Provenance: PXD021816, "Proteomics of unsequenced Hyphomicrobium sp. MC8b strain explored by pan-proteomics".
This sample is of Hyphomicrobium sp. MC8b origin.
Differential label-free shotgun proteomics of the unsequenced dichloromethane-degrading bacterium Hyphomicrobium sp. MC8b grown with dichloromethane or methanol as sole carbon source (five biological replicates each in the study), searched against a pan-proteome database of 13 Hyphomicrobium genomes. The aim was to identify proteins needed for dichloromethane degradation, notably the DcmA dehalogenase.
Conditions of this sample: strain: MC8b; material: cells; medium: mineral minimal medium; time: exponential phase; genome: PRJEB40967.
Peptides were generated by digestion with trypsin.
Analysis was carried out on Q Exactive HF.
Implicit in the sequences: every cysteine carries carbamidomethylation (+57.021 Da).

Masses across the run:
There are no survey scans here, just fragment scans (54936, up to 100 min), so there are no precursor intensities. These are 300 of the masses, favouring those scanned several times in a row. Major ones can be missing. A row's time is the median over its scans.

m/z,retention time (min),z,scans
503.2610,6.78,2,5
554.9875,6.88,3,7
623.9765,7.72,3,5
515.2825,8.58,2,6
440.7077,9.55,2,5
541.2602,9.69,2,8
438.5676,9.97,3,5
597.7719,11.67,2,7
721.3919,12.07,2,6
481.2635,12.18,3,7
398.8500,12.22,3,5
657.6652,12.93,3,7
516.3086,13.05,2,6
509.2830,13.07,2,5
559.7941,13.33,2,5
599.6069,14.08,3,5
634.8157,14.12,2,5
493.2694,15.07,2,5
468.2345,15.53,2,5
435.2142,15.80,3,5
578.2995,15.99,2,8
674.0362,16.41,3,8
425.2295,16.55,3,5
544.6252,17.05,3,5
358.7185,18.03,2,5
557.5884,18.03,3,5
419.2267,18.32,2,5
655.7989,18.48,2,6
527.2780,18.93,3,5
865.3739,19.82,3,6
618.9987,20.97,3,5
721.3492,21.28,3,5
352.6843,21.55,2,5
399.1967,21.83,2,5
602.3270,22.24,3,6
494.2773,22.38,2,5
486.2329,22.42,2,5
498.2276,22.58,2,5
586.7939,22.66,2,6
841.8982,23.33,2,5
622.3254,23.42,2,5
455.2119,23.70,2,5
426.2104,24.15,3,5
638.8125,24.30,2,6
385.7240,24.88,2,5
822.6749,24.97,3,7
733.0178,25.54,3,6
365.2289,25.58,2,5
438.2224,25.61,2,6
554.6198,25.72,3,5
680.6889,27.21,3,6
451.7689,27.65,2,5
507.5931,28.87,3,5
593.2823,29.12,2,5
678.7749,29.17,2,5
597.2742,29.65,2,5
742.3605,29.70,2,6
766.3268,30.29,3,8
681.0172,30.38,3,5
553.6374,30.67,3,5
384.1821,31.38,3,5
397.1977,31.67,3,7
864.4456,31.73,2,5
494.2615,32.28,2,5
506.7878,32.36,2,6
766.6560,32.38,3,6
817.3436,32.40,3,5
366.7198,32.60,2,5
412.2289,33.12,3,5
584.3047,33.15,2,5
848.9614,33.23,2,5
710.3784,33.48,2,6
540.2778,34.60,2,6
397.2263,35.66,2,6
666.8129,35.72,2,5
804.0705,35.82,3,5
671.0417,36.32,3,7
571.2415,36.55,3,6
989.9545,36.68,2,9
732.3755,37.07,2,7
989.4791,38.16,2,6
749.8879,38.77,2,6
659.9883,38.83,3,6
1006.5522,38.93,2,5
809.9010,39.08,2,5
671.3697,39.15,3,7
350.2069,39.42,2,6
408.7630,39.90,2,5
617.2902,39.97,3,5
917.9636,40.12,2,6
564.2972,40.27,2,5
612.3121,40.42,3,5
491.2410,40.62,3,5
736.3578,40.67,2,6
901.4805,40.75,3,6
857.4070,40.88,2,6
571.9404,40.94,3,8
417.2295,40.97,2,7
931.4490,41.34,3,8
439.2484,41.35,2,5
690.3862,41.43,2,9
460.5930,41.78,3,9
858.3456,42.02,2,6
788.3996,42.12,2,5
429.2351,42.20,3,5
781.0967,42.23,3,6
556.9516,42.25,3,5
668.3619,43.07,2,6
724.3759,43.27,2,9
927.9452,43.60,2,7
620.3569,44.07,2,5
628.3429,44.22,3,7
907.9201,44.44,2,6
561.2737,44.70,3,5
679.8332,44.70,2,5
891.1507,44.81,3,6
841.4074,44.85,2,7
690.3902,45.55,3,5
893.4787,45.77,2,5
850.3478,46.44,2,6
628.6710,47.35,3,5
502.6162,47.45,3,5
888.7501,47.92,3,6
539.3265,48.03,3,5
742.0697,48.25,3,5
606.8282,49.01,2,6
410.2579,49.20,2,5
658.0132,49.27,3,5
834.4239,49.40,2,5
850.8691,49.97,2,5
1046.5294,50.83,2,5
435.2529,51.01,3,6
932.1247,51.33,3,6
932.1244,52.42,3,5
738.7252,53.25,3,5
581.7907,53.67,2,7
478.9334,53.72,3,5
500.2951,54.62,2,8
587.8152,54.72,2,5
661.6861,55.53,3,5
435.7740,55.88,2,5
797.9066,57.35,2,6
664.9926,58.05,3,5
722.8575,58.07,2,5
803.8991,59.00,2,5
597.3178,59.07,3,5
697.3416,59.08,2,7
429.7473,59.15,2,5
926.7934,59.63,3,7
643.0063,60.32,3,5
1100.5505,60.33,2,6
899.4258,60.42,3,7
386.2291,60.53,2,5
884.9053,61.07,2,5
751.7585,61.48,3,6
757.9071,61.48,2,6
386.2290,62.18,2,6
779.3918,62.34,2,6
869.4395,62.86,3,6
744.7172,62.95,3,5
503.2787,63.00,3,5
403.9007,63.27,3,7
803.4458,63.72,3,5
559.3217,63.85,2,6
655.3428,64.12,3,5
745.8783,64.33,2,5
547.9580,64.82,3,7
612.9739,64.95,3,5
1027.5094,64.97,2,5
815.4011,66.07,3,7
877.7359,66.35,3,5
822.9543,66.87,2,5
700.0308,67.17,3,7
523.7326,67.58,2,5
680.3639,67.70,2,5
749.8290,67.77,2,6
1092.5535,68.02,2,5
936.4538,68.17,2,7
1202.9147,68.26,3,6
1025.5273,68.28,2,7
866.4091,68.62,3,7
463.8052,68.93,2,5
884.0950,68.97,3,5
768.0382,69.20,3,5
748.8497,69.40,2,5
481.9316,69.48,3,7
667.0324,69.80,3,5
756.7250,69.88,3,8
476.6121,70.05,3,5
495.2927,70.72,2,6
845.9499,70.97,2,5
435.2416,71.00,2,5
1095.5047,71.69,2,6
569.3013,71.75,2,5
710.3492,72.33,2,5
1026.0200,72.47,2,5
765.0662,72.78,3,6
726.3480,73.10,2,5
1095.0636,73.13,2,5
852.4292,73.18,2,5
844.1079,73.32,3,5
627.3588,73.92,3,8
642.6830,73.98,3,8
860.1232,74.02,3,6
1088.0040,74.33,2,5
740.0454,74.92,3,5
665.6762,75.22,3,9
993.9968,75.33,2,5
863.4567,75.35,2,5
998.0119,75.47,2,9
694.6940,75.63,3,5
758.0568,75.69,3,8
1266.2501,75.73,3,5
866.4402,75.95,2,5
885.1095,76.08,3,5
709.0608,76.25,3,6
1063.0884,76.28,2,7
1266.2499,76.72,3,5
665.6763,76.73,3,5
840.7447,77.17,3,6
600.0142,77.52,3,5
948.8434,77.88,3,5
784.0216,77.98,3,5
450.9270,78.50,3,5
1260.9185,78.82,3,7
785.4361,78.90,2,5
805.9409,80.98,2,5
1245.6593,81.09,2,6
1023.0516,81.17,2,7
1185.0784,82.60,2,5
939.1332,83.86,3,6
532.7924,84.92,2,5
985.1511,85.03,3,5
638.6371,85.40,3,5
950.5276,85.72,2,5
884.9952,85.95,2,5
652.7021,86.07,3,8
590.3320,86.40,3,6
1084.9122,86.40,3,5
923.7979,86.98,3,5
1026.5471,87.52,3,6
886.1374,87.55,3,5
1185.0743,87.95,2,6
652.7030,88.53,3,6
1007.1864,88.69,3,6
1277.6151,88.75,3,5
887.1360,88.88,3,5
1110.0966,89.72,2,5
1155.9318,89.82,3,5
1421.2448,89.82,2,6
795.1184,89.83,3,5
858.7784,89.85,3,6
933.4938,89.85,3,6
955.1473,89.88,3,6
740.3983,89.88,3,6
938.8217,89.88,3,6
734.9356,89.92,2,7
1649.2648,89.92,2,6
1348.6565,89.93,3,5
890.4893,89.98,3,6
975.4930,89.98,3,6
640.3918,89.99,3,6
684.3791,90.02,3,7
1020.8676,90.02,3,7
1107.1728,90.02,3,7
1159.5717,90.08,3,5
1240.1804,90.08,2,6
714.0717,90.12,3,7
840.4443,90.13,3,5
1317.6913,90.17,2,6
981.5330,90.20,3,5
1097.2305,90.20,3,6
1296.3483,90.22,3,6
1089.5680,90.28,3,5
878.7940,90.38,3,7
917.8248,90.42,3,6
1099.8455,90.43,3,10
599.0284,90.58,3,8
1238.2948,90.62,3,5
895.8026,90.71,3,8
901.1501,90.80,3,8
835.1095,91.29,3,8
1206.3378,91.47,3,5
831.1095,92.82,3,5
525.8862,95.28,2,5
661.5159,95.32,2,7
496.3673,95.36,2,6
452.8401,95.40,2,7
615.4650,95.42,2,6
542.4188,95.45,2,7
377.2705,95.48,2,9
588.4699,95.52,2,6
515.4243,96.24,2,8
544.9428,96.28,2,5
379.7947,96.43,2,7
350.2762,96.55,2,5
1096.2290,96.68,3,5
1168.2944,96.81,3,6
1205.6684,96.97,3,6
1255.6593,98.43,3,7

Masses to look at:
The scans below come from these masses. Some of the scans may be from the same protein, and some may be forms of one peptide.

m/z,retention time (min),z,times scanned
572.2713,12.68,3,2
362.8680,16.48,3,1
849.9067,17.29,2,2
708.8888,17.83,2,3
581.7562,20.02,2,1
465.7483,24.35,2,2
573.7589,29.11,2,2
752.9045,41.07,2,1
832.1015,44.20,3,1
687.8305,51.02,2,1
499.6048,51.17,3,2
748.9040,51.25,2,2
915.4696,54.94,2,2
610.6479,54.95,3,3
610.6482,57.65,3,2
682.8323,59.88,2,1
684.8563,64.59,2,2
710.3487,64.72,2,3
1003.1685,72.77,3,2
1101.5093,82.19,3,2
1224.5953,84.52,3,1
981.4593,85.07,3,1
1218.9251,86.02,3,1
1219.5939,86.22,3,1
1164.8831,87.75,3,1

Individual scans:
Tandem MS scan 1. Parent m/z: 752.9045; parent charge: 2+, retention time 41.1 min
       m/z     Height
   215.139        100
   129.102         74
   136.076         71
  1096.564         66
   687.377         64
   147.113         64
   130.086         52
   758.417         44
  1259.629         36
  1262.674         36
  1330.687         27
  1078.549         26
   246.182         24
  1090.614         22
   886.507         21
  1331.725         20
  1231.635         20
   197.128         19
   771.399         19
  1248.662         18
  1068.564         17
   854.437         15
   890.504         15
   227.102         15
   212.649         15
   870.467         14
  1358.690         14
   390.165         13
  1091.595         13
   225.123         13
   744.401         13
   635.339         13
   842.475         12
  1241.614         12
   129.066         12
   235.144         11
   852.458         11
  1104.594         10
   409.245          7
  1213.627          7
Peptide candidates: none found

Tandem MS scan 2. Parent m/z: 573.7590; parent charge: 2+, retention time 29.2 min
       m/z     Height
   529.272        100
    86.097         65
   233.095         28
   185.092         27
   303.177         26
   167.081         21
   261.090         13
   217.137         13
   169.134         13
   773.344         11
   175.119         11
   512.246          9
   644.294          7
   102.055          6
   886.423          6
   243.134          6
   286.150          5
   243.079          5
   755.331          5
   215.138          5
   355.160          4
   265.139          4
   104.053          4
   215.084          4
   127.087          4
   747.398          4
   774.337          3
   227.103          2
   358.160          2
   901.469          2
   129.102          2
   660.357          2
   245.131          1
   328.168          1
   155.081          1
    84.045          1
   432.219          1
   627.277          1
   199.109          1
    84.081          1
Peptide candidates: {"EMIEDPEQR": "confident, 99%"}
From: Citrate synthase (SAMN04488557_2030, A0A1I7NFV2, Hyphomicrobium facile)
Fragment matches:
- y1, 175.12
- y2, 303.18
- y3, 432.22
- y4, 529.27
- y4 2+, 265.14
- y5, 644.29
- y6, 773.34
- y7, 886.42
- b2, 261.09
- y2-NH3, 286.15
- y4-NH3, 512.25
- y5-NH3, 627.28
- y6-H2O, 755.33
- b2-H2O, 243.08
- a1, 102.06
- a2, 233.10
- internal PE-CO, 199.11
- internal IE-CO, 215.14
- internal MI-CO, 217.14
- internal PE, 227.10
- internal IE, 243.13
- internal MI, 245.13
- internal PEQ, 355.16
- internal IED, 358.16
- immonium E-H2O, 84.05
- immonium L/I, 86.10
- immonium M, 104.05

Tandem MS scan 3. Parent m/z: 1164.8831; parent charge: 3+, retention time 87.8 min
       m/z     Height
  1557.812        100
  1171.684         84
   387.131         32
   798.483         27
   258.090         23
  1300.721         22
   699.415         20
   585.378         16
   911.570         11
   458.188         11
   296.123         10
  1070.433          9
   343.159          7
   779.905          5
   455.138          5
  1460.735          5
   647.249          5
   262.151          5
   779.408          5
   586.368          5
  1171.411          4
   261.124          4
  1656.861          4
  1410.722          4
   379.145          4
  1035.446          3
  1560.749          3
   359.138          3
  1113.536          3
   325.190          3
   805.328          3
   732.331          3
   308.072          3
Peptide candidates: unidentified

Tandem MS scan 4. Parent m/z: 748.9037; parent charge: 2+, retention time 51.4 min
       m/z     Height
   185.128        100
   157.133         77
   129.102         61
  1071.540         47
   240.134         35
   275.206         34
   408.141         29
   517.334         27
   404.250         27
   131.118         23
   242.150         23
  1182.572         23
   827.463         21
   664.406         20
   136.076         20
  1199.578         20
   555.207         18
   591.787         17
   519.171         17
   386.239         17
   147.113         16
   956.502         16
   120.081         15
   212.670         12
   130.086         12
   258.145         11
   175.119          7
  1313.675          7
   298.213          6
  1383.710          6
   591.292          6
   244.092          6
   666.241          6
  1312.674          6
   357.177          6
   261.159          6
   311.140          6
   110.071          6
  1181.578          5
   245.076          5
Peptide candidates: {"IALQDEYFIEKK": "confident, 99%"}
From: Citrate synthase (SAMN04488557_2030, A0A1I7NFV2, Hyphomicrobium facile)
Fragment matches:
- y1, 147.11
- y2, 275.21
- y3, 404.25
- y4, 517.33
- y5, 664.41
- y6, 827.46
- y7, 956.50
- y8, 1071.54
- y9, 1199.58
- y10, 1312.67
- y11, 1383.71
- b2, 185.13
- b3, 298.21
- y1-H2O, 129.10
- y1-NH3, 130.09
- y3-H2O, 386.24
- y9-H2O, 1181.58
- y9-NH3, 1182.57
- y9-H2O 2+, 591.29
- y9-NH3 2+, 591.79
- a2, 157.13
- internal EK-H2O, 240.13
- internal LQ, 242.15
- internal QD, 244.09
- internal DE, 245.08
- internal EK, 258.15
- internal FI, 261.16
- internal YF, 311.14
- internal LQD, 357.18
- internal DEY, 408.14
- internal DEYF, 555.21
- immonium F, 120.08
- immonium Y, 136.08
- y10 isotope, 1313.68

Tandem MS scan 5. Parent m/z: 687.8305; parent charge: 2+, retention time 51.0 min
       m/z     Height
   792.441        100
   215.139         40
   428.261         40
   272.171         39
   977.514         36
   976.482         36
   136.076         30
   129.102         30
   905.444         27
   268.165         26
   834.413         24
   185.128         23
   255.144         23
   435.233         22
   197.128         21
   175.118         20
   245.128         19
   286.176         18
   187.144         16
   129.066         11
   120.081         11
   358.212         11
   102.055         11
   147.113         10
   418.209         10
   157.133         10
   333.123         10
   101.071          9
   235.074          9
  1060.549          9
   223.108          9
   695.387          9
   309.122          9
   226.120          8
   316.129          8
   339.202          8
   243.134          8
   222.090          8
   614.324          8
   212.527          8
Peptide candidates: {"YSM(+15.99)GQPFIYPR": "confident, 99%"}
From: Citrate synthase (SAMN04488557_2030, A0A1I7NFV2, Hyphomicrobium facile)
Fragment matches:
- y1, 175.12
- y2, 272.17
- y3, 435.23
- y5, 695.39
- y6, 792.44
- y8, 977.51
- y2-NH3, 255.14
- y3-NH3, 418.21
- y9-CH4SO, 1060.55
- a2, 223.11
- internal M(+15.99)GQ, 333.12
- internal PFI, 358.21
- immonium Q, 101.07
- immonium F, 120.08
- immonium Y, 136.08
Another precursor seems to contribute: IATIAAGYADGVPR (2+, m/z 687.87): b2 185.13, b3 286.18, y4 428.26, y6 614.32, y8 834.41, y9 905.44, y10 976.48

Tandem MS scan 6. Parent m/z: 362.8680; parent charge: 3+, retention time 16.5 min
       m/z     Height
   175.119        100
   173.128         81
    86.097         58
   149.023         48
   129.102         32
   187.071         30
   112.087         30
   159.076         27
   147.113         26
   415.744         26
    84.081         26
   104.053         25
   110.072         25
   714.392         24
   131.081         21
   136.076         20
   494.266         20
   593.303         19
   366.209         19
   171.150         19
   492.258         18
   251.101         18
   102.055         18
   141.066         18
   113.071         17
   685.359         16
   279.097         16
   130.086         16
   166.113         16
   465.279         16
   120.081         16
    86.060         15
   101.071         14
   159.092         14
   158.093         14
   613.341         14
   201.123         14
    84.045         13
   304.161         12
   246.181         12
Peptide candidates: {"VADVLEERR": "fairly confident, 90%"}
From: ATP synthase subunit b (atpF, A0A1I7NQL5, Hyphomicrobium facile)
Fragment matches:
- y1, 175.12
- y2 2+, 166.11
- y8 2+, 494.27
- y1-NH3, 158.09
- y5-NH3, 685.36
- immonium E-H2O, 84.05
- immonium L/I, 86.10
- immonium E, 102.06
- immonium R-NH3, 112.09

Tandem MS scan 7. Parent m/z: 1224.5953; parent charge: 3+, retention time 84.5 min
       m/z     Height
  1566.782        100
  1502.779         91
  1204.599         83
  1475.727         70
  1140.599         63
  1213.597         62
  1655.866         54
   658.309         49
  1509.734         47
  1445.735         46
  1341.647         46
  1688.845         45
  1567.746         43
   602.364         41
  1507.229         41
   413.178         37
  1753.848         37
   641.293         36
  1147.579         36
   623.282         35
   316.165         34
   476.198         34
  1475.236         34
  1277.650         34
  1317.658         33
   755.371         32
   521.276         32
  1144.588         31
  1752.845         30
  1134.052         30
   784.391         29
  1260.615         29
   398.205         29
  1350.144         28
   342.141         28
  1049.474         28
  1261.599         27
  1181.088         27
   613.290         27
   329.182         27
Peptide candidates: {"LAGSSGANPFACISAGIACLWGPAHGGANEAALNM(+15.99)LK via the M+1 peak": "fairly confident, 85%", "LAGSSGANPFACIASGIACLWGPAHGGANEAALNM(+15.99)LK via the M+1 peak": "doubtful, 5%"}
From: Citrate synthase (SAMN04488557_2030, A0A1I7NFV2, Hyphomicrobium facile)
Fragment matches (best match):
- y4, 521.28
- y11, 1147.58
- y12, 1204.60
- y13, 1341.65
- y15, 1509.73
- y16, 1566.78
- y17, 1752.85
- y22 2+, 1134.05
- y29 2+, 1507.23
- b4, 329.18
- b8, 658.31
- b9, 755.37
- y12-CH4SO, 1140.60
- y16-CH4SO, 1502.78
- y17-CH4SO, 1688.85
- y25-H2O 2+, 1260.62
- y29-CH4SO 2+, 1475.24
- b5-H2O, 398.21
- b8-NH3, 641.29
- b36-H2O 2+, 1753.85
- internal PFA, 316.17
- internal PFAC, 476.20
- y29-CH4SO 2+ isotope, 1475.73

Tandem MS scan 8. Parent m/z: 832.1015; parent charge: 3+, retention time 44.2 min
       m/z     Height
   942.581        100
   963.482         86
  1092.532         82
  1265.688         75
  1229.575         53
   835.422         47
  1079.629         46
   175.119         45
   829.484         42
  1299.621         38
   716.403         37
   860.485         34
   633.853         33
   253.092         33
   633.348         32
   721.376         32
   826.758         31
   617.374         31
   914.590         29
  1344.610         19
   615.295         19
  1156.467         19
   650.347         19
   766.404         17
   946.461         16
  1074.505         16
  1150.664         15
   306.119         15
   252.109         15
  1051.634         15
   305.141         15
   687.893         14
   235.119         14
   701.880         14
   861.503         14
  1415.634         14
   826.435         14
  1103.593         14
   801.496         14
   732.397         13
Peptide candidates: {"ALDRIFILHADHEQNASTSTVR": "confident, 99%"}
From: Citrate synthase (SAMN04488557_2030, A0A1I7NFV2, Hyphomicrobium facile)
Fragment matches:
- y1, 175.12
- y6, 650.35
- y7, 721.38
- y8, 835.42
- y9, 963.48
- y10, 1092.53
- y11, 1229.58
- y11 2+, 615.30
- y12, 1344.61
- y13, 1415.63
- b6, 716.40
- b7, 829.48
- b8, 942.58
- b9, 1079.63
- b10, 1150.66
- b11, 1265.69
- b11 2+, 633.35
- b12 2+, 701.88
- b13 2+, 766.40
- y9-NH3, 946.46
- y10-H2O, 1074.51
- a7, 801.50
- a9, 1051.63
- prec-NH3 3+, 826.44
- internal DH, 253.09
- b11 2+ isotope, 633.85

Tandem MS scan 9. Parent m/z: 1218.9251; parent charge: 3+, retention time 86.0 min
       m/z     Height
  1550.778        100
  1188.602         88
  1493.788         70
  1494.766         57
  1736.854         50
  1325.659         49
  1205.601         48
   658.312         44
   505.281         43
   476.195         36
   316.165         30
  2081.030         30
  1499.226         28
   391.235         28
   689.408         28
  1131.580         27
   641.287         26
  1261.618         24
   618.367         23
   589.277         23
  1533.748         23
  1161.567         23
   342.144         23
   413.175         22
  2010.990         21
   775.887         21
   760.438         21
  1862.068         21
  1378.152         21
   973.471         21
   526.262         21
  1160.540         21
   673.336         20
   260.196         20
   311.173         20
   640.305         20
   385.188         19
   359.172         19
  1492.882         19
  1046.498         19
Peptide candidates: {"LAGSSGANPFACISAGIACLWGPAHGGANEAALNMLK": "leaning, 75%", "LAGSSGANPFACIASGIACLWGPAHGGANEAALNMLK": "doubtful, 15%"}
From: Citrate synthase (SAMN04488557_2030, A0A1I7NFV2, Hyphomicrobium facile), if the peptide is right
Fragment matches (best match):
- y2, 260.20
- y3, 391.24
- y4, 505.28
- y5, 618.37
- y6, 689.41
- y7, 760.44
- y11, 1131.58
- y12, 1188.60
- y13, 1325.66
- y16, 1550.78
- y16 2+, 775.89
- y17, 1736.85
- y20, 2081.03
- y23 2+, 1161.57
- y25 2+, 1261.62
- y29 2+, 1499.23
- b8, 658.31
- b11, 973.47
- y16-NH3, 1533.75
- b4-H2O, 311.17
- b7-H2O, 526.26
- b8-H2O, 640.31
- b8-NH3, 641.29
- internal PFA, 316.17
- internal NPF, 359.17
- internal PFAC, 476.20
- internal PFACI, 589.28

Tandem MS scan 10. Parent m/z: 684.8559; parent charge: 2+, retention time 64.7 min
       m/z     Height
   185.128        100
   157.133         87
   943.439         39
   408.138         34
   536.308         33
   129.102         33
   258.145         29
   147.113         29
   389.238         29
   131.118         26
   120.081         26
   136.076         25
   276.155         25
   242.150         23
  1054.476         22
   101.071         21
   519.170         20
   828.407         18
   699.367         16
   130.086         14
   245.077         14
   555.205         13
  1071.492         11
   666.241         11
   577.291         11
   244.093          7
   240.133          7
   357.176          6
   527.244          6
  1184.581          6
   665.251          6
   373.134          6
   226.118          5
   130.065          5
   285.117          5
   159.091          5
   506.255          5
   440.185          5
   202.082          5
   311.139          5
Against scan 4, the neutral mass is about 128.10 Da lighter. Shared peaks include scan 4's b2 and y1. Shifted by that mass: scan 4's y3 to 276.16 (y2 here), y4 to 389.24 (y3 here), y5 to 536.31 (y4 here), y6 to 699.37 (y5 here), y7 to 828.41 (y6 here).
Peptide candidates: {"IALQDEYFIEK": "confident, 99%"}
From: Citrate synthase (SAMN04488557_2030, A0A1I7NFV2, Hyphomicrobium facile)
Fragment matches:
- y1, 147.11
- y2, 276.16
- y3, 389.24
- y4, 536.31
- y5, 699.37
- y6, 828.41
- y7, 943.44
- y8, 1071.49
- y9, 1184.58
- b2, 185.13
- y1-H2O, 129.10
- y1-NH3, 130.09
- y2-H2O, 258.15
- y8-NH3, 1054.48
- y8-H2O 2+, 527.24
- a2, 157.13
- internal LQ, 242.15
- internal QD, 244.09
- internal DE, 245.08
- internal YF, 311.14
- internal LQD, 357.18
- internal QDE, 373.13
- internal DEY, 408.14
- internal DEYF, 555.21
- immonium Q, 101.07
- immonium F, 120.08
- immonium Y, 136.08

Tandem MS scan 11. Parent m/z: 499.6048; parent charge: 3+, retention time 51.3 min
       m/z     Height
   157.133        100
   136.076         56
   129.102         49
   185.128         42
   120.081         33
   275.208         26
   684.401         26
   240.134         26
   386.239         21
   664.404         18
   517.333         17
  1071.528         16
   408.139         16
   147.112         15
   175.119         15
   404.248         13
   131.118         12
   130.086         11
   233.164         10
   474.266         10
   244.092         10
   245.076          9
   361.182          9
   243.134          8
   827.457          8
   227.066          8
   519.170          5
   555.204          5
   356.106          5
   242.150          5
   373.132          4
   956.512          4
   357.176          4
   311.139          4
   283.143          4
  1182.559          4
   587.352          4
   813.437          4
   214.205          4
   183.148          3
The same neutral mass as scan 4, in a different charge state and at about the same time. Recurring here: scan 4's y1, y2, y3, y4, y5, y6, y7 and y8.
Peptide candidates: {"IALQDEYFIEKK": "confident, 99%"}
From: Citrate synthase (SAMN04488557_2030, A0A1I7NFV2, Hyphomicrobium facile)
Fragment matches:
- y1, 147.11
- y2, 275.21
- y3, 404.25
- y4, 517.33
- y5, 664.40
- y6, 827.46
- y7, 956.51
- y8, 1071.53
- b2, 185.13
- y1-H2O, 129.10
- y1-NH3, 130.09
- y3-H2O, 386.24
- y9-NH3, 1182.56
- a2, 157.13
- internal DE-H2O, 227.07
- internal LQ, 242.15
- internal IE, 243.13
- internal QD, 244.09
- internal DE, 245.08
- internal YF-CO, 283.14
- internal YF, 311.14
- internal LQD, 357.18
- internal QDE, 373.13
- internal DEY, 408.14
- internal DEYF, 555.20
- immonium F, 120.08
- immonium Y, 136.08

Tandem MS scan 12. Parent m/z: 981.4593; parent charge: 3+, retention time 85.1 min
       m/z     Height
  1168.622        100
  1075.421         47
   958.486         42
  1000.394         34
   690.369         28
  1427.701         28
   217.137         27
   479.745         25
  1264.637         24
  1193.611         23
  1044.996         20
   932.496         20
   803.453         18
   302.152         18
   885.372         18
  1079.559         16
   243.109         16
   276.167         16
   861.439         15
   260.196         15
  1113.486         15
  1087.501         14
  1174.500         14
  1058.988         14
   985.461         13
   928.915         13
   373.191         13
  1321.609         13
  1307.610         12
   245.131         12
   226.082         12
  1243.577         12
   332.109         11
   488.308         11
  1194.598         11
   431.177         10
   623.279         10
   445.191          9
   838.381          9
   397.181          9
Peptide candidates: {"MLAALEDDDDVQN(+0.98)VFANFEISDEVLK via the M+1 peak": "leaning, 70%", "MLAALEDDDDVQ(+0.98)NVFANFEISDEVLK via the M+1 peak": "doubtful, 15%"}
Fragment matches (best match):
- y2, 260.20
- y4, 488.31
- y6, 690.37
- y7, 803.45
- y8, 932.50
- y9, 1079.56
- y10, 1193.61
- y11, 1264.64
- b2, 245.13
- a2, 217.14
- internal SDE, 332.11
- internal SDEV, 431.18
- internal EISD, 445.19

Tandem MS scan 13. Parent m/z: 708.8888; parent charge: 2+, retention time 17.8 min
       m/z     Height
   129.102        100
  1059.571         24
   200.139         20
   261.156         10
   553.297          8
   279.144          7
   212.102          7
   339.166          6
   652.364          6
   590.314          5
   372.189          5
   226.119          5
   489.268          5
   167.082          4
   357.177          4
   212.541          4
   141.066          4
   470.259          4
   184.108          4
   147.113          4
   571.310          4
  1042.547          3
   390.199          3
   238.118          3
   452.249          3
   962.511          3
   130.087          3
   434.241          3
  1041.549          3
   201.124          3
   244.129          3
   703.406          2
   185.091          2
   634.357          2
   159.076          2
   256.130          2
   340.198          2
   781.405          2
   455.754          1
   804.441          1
Peptide candidates: unassigned

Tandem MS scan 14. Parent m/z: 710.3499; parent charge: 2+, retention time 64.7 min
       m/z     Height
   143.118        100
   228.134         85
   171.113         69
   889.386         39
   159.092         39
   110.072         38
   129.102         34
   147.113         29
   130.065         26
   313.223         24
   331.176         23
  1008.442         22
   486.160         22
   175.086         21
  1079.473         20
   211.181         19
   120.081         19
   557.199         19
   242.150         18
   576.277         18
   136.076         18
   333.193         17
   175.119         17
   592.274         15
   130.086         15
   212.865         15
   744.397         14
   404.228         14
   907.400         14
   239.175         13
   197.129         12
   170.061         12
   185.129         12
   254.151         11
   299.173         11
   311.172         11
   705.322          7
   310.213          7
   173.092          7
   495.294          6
Peptide candidates: no reliable match

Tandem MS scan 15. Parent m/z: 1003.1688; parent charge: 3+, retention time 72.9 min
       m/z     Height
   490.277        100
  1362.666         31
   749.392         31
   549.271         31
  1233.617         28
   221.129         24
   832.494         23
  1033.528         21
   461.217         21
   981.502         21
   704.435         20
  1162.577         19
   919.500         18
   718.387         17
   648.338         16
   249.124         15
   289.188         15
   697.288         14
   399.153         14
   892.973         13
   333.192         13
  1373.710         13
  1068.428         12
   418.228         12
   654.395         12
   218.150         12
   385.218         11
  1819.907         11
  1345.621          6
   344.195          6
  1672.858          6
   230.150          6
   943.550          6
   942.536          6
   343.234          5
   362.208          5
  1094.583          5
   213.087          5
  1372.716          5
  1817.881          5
Peptide candidates: {"TKITFIQPDGESQTVEAENGLTVMEAAK": "confident, 99%"}
From: Ferredoxin, 2Fe-2S (SAMN04488557_3732, A0A1I7NV98, Hyphomicrobium facile)
Fragment matches:
- y2, 218.15
- y3, 289.19
- y4, 418.23
- y5, 549.27
- y6, 648.34
- y7, 749.39
- y9, 919.50
- y10, 1033.53
- y11, 1162.58
- y12, 1233.62
- y13, 1362.67
- b2, 230.15
- b3, 343.23
- b6, 704.44
- b7, 832.49
- y13-NH3, 1345.62
- internal PD, 213.09
- internal TF-CO, 221.13
- internal TF, 249.12
- internal ITF-H2O, 344.20
- internal ITF, 362.21
- internal PDGE, 399.15

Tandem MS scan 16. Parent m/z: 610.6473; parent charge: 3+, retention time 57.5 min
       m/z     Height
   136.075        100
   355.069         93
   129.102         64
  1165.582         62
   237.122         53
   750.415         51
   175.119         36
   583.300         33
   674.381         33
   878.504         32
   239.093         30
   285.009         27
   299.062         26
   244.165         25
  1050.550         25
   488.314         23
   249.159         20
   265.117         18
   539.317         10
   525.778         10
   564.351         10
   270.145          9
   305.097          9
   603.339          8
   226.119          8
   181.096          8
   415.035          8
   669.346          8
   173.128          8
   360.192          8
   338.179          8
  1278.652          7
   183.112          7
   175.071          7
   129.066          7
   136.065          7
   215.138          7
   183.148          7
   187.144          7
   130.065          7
Peptide candidates: {"SSITYIDGDKGELLYR": "confident, 99%"}
From: Citrate synthase (SAMN04488557_2030, A0A1I7NFV2, Hyphomicrobium facile)
Fragment matches:
- y1, 175.12
- y2, 338.18
- y4, 564.35
- y6, 750.42
- y7, 878.50
- y9, 1050.55
- y9 2+, 525.78
- y10, 1165.58
- y10 2+, 583.30
- y11, 1278.65
- b2, 175.07
- b3-H2O, 270.15
- internal IT-CO, 187.14
- internal IT, 215.14
- internal TY-CO, 237.12
- internal TY, 265.12
- immonium Y, 136.08

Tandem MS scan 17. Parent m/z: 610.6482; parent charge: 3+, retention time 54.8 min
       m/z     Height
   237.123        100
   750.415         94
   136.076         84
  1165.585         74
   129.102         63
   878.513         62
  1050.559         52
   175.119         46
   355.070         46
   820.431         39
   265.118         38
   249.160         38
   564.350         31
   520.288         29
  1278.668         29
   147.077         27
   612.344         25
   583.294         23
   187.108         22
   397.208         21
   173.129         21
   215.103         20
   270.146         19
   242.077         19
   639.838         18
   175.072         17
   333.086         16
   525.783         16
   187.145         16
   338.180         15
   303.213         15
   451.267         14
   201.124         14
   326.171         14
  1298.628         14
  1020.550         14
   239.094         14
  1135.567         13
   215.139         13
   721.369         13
The same precursor as scan 16, but 3 min earlier. Recurring here: scan 16's y4, y6, y7, y9, y9 2+, y10, y10 2+ and y11.
Peptide candidates: {"SSITYIDGDKGELLYR": "confident, 99%"}
From: Citrate synthase (SAMN04488557_2030, A0A1I7NFV2, Hyphomicrobium facile)
Fragment matches:
- y1, 175.12
- y2, 338.18
- y3, 451.27
- y4, 564.35
- y6, 750.42
- y7, 878.51
- y9, 1050.56
- y9 2+, 525.78
- y10, 1165.59
- y10 2+, 583.29
- y11, 1278.67
- y11 2+, 639.84
- y12 2+, 721.37
- b2, 175.07
- b3-H2O, 270.15
- a2, 147.08
- internal SI-CO, 173.13
- internal IT-CO, 187.15
- internal SI, 201.12
- internal IT, 215.14
- internal TY-CO, 237.12
- internal TY, 265.12
- immonium Y, 136.08

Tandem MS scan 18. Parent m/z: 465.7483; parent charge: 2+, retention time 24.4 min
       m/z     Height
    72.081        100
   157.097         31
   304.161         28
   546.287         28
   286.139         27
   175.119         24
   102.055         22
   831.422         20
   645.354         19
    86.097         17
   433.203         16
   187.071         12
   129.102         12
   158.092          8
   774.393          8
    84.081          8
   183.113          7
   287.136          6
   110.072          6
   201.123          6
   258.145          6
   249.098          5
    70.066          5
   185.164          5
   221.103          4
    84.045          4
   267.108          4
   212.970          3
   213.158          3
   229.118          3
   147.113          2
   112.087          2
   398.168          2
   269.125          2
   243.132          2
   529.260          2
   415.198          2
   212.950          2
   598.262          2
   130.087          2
Peptide candidates: {"VADVLEER": "confident, 99%"}
From: ATP synthase subunit b (atpF, A0A1I7NQL5, Hyphomicrobium facile)
Fragment matches:
- y1, 175.12
- y2, 304.16
- y3, 433.20
- y4, 546.29
- y5, 645.35
- y7, 831.42
- b3, 286.14
- y1-NH3, 158.09
- y2-NH3, 287.14
- y4-NH3, 529.26
- a3, 258.15
- internal VL-CO, 185.16
- internal AD, 187.07
- internal VL, 213.16
- internal LE, 243.13
- immonium V, 72.08
- immonium E-H2O, 84.05
- immonium L/I, 86.10
- immonium E, 102.06
- immonium R-NH3, 112.09

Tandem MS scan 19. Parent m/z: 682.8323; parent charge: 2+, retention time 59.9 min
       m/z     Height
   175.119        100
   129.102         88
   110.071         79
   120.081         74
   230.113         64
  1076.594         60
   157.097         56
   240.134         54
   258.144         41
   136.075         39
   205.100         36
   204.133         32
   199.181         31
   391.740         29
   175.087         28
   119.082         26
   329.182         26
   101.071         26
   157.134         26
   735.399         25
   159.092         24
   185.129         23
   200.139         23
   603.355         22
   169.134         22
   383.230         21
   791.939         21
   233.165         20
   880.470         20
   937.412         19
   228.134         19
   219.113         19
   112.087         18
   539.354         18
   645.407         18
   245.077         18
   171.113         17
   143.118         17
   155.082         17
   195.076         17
Peptide candidates: {"GSIAVEDINMMKG": "fairly confident, 90%"}
From: NADH-quinone oxidoreductase subunit K (nuoK, A0A1I7NG27, Hyphomicrobium facile)
Fragment matches:
- y2, 204.13
- y8, 937.41
- b3, 258.14
- b4, 329.18
- b3-H2O, 240.13

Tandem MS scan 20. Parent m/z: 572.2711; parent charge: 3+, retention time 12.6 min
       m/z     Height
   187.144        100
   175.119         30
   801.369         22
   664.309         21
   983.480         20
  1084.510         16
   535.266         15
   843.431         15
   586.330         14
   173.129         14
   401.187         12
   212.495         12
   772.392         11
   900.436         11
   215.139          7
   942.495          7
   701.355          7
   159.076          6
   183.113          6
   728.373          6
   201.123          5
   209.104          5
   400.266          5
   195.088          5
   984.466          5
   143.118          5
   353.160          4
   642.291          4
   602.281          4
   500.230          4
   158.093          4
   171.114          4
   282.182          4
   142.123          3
Peptide candidates: {"TITNHTM(+15.99)VHEQMTR": "fairly confident, 90%"}
From: Citrate synthase (SAMN04488557_2030, A0A1I7NFV2, Hyphomicrobium facile)
Fragment matches:
- y1, 175.12
- y4, 535.27
- y5, 664.31
- y6, 801.37
- y6 2+, 401.19
- y7, 900.44
- b2, 215.14
- y1-NH3, 158.09
- a2, 187.14
- internal TNH, 353.16

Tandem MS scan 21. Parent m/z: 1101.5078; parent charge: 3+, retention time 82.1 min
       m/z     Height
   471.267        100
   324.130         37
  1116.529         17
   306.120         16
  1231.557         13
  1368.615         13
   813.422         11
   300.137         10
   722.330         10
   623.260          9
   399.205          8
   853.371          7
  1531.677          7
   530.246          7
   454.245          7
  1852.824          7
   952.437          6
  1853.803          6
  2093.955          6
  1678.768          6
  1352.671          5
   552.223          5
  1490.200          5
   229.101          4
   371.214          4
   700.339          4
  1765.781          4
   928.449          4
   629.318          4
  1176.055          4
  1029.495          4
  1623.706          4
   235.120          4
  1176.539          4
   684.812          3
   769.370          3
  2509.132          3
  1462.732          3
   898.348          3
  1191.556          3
Peptide candidates: {"DAHPMAVMVGTVGALSSFYHDSTDINDPAQR": "confident, 99%"}
From: Citrate synthase (SAMN04488557_2030, A0A1I7NFV2, Hyphomicrobium facile)
Fragment matches:
- y4, 471.27
- y6, 700.34
- y7, 813.42
- y8, 928.45
- y9, 1029.50
- y10, 1116.53
- y11, 1231.56
- y12, 1368.62
- y12 2+, 684.81
- y13, 1531.68
- y15, 1765.78
- y16, 1852.82
- y19, 2093.96
- y22 2+, 1176.06
- y28 2+, 1490.20
- b3, 324.13
- b5, 552.22
- b6, 623.26
- b7, 722.33
- b8, 853.37
- b9, 952.44
- y4-NH3, 454.25
- b3-H2O, 306.12
- b12-H2O, 1191.56
- internal PM, 229.10
- internal HP, 235.12
- internal PMA, 300.14
- internal PMAV, 399.21
- internal PMAVM, 530.25
- internal PMAVMV, 629.32

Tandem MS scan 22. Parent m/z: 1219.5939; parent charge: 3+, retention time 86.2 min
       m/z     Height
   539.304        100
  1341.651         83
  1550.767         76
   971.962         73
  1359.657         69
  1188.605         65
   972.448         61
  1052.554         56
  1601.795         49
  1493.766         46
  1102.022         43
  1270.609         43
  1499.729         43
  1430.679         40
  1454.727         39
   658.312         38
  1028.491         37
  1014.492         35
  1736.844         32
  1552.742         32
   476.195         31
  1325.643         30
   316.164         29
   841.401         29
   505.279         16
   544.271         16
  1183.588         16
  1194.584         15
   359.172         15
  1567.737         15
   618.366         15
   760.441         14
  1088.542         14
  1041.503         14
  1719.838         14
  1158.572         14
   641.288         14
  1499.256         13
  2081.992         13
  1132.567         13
Peptide candidates: {"LAGSSGANPFACISAGIACLWGPAHGGANEAALNMLK via the M+2 peak": "leaning, 70%", "LAGSSGANPFACIASGIACLWGPAHGGANEAALNMLK via the M+2 peak": "doubtful, 15%"}
From: Citrate synthase (SAMN04488557_2030, A0A1I7NFV2, Hyphomicrobium facile), if the peptide is right
Fragment matches (best match):
- y4, 505.28
- y5, 618.37
- y7, 760.44
- y12, 1188.61
- y13, 1325.64
- y15, 1493.77
- y16, 1550.77
- y17, 1736.84
- y26 2+, 1341.65
- y29 2+, 1499.26
- b7, 544.27
- b8, 658.31
- y17-NH3, 1719.84
- y21-H2O 2+, 1088.54
- b8-NH3, 641.29
- internal PFA, 316.16
- internal NPF, 359.17
- internal PFAC, 476.20

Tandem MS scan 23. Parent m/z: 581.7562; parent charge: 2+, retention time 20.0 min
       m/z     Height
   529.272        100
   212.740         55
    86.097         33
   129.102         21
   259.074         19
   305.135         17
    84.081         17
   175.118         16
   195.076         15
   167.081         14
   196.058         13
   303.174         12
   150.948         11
Against scan 2, the neutral mass is about 15.99 Da heavier. The peaks in common include that scan's y1, y2 and y4.
Peptide candidates: {"EM(+15.99)IEDPEQR": "fairly confident, 90%"}
From: Citrate synthase (SAMN04488557_2030, A0A1I7NFV2, Hyphomicrobium facile)
Fragment matches:
- y1, 175.12
- y2, 303.17
- y4, 529.27
- b2-H2O, 259.07
- immonium L/I, 86.10

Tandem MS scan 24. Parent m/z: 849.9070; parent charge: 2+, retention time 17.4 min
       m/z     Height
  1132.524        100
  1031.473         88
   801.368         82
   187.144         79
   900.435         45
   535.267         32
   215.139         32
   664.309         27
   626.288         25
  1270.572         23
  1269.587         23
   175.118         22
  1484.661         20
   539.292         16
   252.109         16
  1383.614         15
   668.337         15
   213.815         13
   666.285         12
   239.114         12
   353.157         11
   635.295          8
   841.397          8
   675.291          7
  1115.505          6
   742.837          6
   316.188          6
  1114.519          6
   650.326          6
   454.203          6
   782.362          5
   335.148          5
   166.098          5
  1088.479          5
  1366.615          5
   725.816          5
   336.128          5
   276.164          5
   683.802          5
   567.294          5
Compared with scan 20, the neutral mass is about 15.99 Da lighter. The peaks in common include that scan's b2, y1, y4, y5, y6 and y7.
Peptide candidates: {"TITNHTMVHEQMTR": "confident, 99%"}
From: Citrate synthase (SAMN04488557_2030, A0A1I7NFV2, Hyphomicrobium facile)
Fragment matches:
- y1, 175.12
- y2, 276.16
- y4, 535.27
- y5, 664.31
- y6, 801.37
- y7, 900.44
- y8, 1031.47
- y9, 1132.52
- y10, 1269.59
- y10 2+, 635.30
- y11, 1383.61
- y12, 1484.66
- y12 2+, 742.84
- b2, 215.14
- b3, 316.19
- b5, 567.29
- b6, 668.34
- y9-H2O, 1114.52
- y9-NH3, 1115.51
- y10-H2O 2+, 626.29
- y11-NH3, 1366.62
- y11-NH3 2+, 683.80
- b6-H2O, 650.33
- b7-NH3, 782.36
- a2, 187.14
- a5, 539.29
- prec-NH3 2+, 841.40
- internal HT, 239.11
- internal NH, 252.11
- internal TNH-H2O, 335.15
- internal TNH, 353.16
- internal TNHT, 454.20

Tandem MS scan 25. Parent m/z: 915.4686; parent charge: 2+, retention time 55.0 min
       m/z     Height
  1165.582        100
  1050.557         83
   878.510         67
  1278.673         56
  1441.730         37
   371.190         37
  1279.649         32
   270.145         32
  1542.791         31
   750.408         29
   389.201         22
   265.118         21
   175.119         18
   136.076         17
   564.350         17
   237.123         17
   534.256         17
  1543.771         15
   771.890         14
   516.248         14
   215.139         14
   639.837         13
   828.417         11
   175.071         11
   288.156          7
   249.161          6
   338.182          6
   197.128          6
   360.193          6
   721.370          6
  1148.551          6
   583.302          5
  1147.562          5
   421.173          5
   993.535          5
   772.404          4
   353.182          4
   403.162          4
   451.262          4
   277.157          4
Same neutral mass as scan 17, at another charge and at about the same time. Shared peaks include that scan's y6, y7, y9, y10, y10 2+, y11, y11 2+ and y12 2+.
Peptide candidates: {"SSITYIDGDKGELLYR": "confident, 99%"}
From: Citrate synthase (SAMN04488557_2030, A0A1I7NFV2, Hyphomicrobium facile)
Fragment matches:
- y1, 175.12
- y2, 338.18
- y3, 451.26
- y4, 564.35
- y6, 750.41
- y7, 878.51
- y8, 993.54
- y9, 1050.56
- y10, 1165.58
- y10 2+, 583.30
- y11, 1278.67
- y11 2+, 639.84
- y12, 1441.73
- y12 2+, 721.37
- y13, 1542.79
- y13 2+, 771.89
- b2, 175.07
- b3, 288.16
- b4, 389.20
- b15 2+, 828.42
- y10-H2O, 1147.56
- y10-NH3, 1148.55
- b3-H2O, 270.15
- b4-H2O, 371.19
- b5-H2O, 534.26
- internal IT-H2O, 197.13
- internal IT, 215.14
- internal TY-CO, 237.12
- internal YI-CO, 249.16
- internal TY, 265.12
- internal YI, 277.16
- immonium Y, 136.08

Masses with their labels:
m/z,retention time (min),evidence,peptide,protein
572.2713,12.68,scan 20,TITNHTM(+15.99)VHEQMTR,Citrate synthase (A0A1I7NFV2)
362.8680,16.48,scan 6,VADVLEERR,atpF
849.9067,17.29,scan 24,TITNHTMVHEQMTR,Citrate synthase (A0A1I7NFV2)
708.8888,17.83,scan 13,not assigned,-
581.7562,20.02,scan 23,EM(+15.99)IEDPEQR,Citrate synthase (A0A1I7NFV2)
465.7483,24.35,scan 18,VADVLEER,atpF
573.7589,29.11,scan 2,EMIEDPEQR,Citrate synthase (A0A1I7NFV2)
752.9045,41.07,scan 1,not assigned,-
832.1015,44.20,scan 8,ALDRIFILHADHEQNASTSTVR,Citrate synthase (A0A1I7NFV2)
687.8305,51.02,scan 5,YSM(+15.99)GQPFIYPR,Citrate synthase (A0A1I7NFV2)
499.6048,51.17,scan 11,IALQDEYFIEKK,Citrate synthase (A0A1I7NFV2)
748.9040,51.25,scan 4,IALQDEYFIEKK,Citrate synthase (A0A1I7NFV2)
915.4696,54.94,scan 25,SSITYIDGDKGELLYR,Citrate synthase (A0A1I7NFV2)
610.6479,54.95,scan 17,SSITYIDGDKGELLYR,Citrate synthase (A0A1I7NFV2)
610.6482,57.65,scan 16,SSITYIDGDKGELLYR,Citrate synthase (A0A1I7NFV2)
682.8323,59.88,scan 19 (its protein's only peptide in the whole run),GSIAVEDINMMKG,nuoK (rests on one peptide)
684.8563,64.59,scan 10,IALQDEYFIEK,Citrate synthase (A0A1I7NFV2)
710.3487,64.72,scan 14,not assigned,-
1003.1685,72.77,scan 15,TKITFIQPDGESQTVEAENGLTVMEAAK,"Ferredoxin, 2Fe-2S (A0A1I7NV98)"
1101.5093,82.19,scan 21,DAHPMAVMVGTVGALSSFYHDSTDINDPAQR,Citrate synthase (A0A1I7NFV2)
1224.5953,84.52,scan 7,LAGSSGANPFACISAGIACLWGPAHGGANEAALNM(+15.99)LK via the M+1 peak,Citrate synthase (A0A1I7NFV2)
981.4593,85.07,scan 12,MLAALEDDDDVQN(+0.98)VFANFEISDEVLK via the M+1 peak (uncertain),-
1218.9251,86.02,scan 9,LAGSSGANPFACISAGIACLWGPAHGGANEAALNMLK (uncertain),"Citrate synthase (A0A1I7NFV2), if the peptide is right"
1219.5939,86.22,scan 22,LAGSSGANPFACISAGIACLWGPAHGGANEAALNMLK via the M+2 peak (uncertain),"Citrate synthase (A0A1I7NFV2), if the peptide is right"
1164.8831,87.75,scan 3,not assigned,-

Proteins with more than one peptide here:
- Scans 2, 4, 5, 7, 8, 10, 11, 16, 17, 20, 21, 23, 24 and 25: 9 peptides of Citrate synthase (SAMN04488557_2030, A0A1I7NFV2, Hyphomicrobium facile). These scans cover residues 65-80, 117-130, 138-168, 189-199, 229-287, 357-368 and 409-417 of its 436 residues. Scans 9 and 22 may belong here too.
- Scans 6 and 18: 2 peptides of ATP synthase subunit b (atpF, A0A1I7NQL5, Hyphomicrobium facile). These scans cover residues 66-74 of its 192 residues.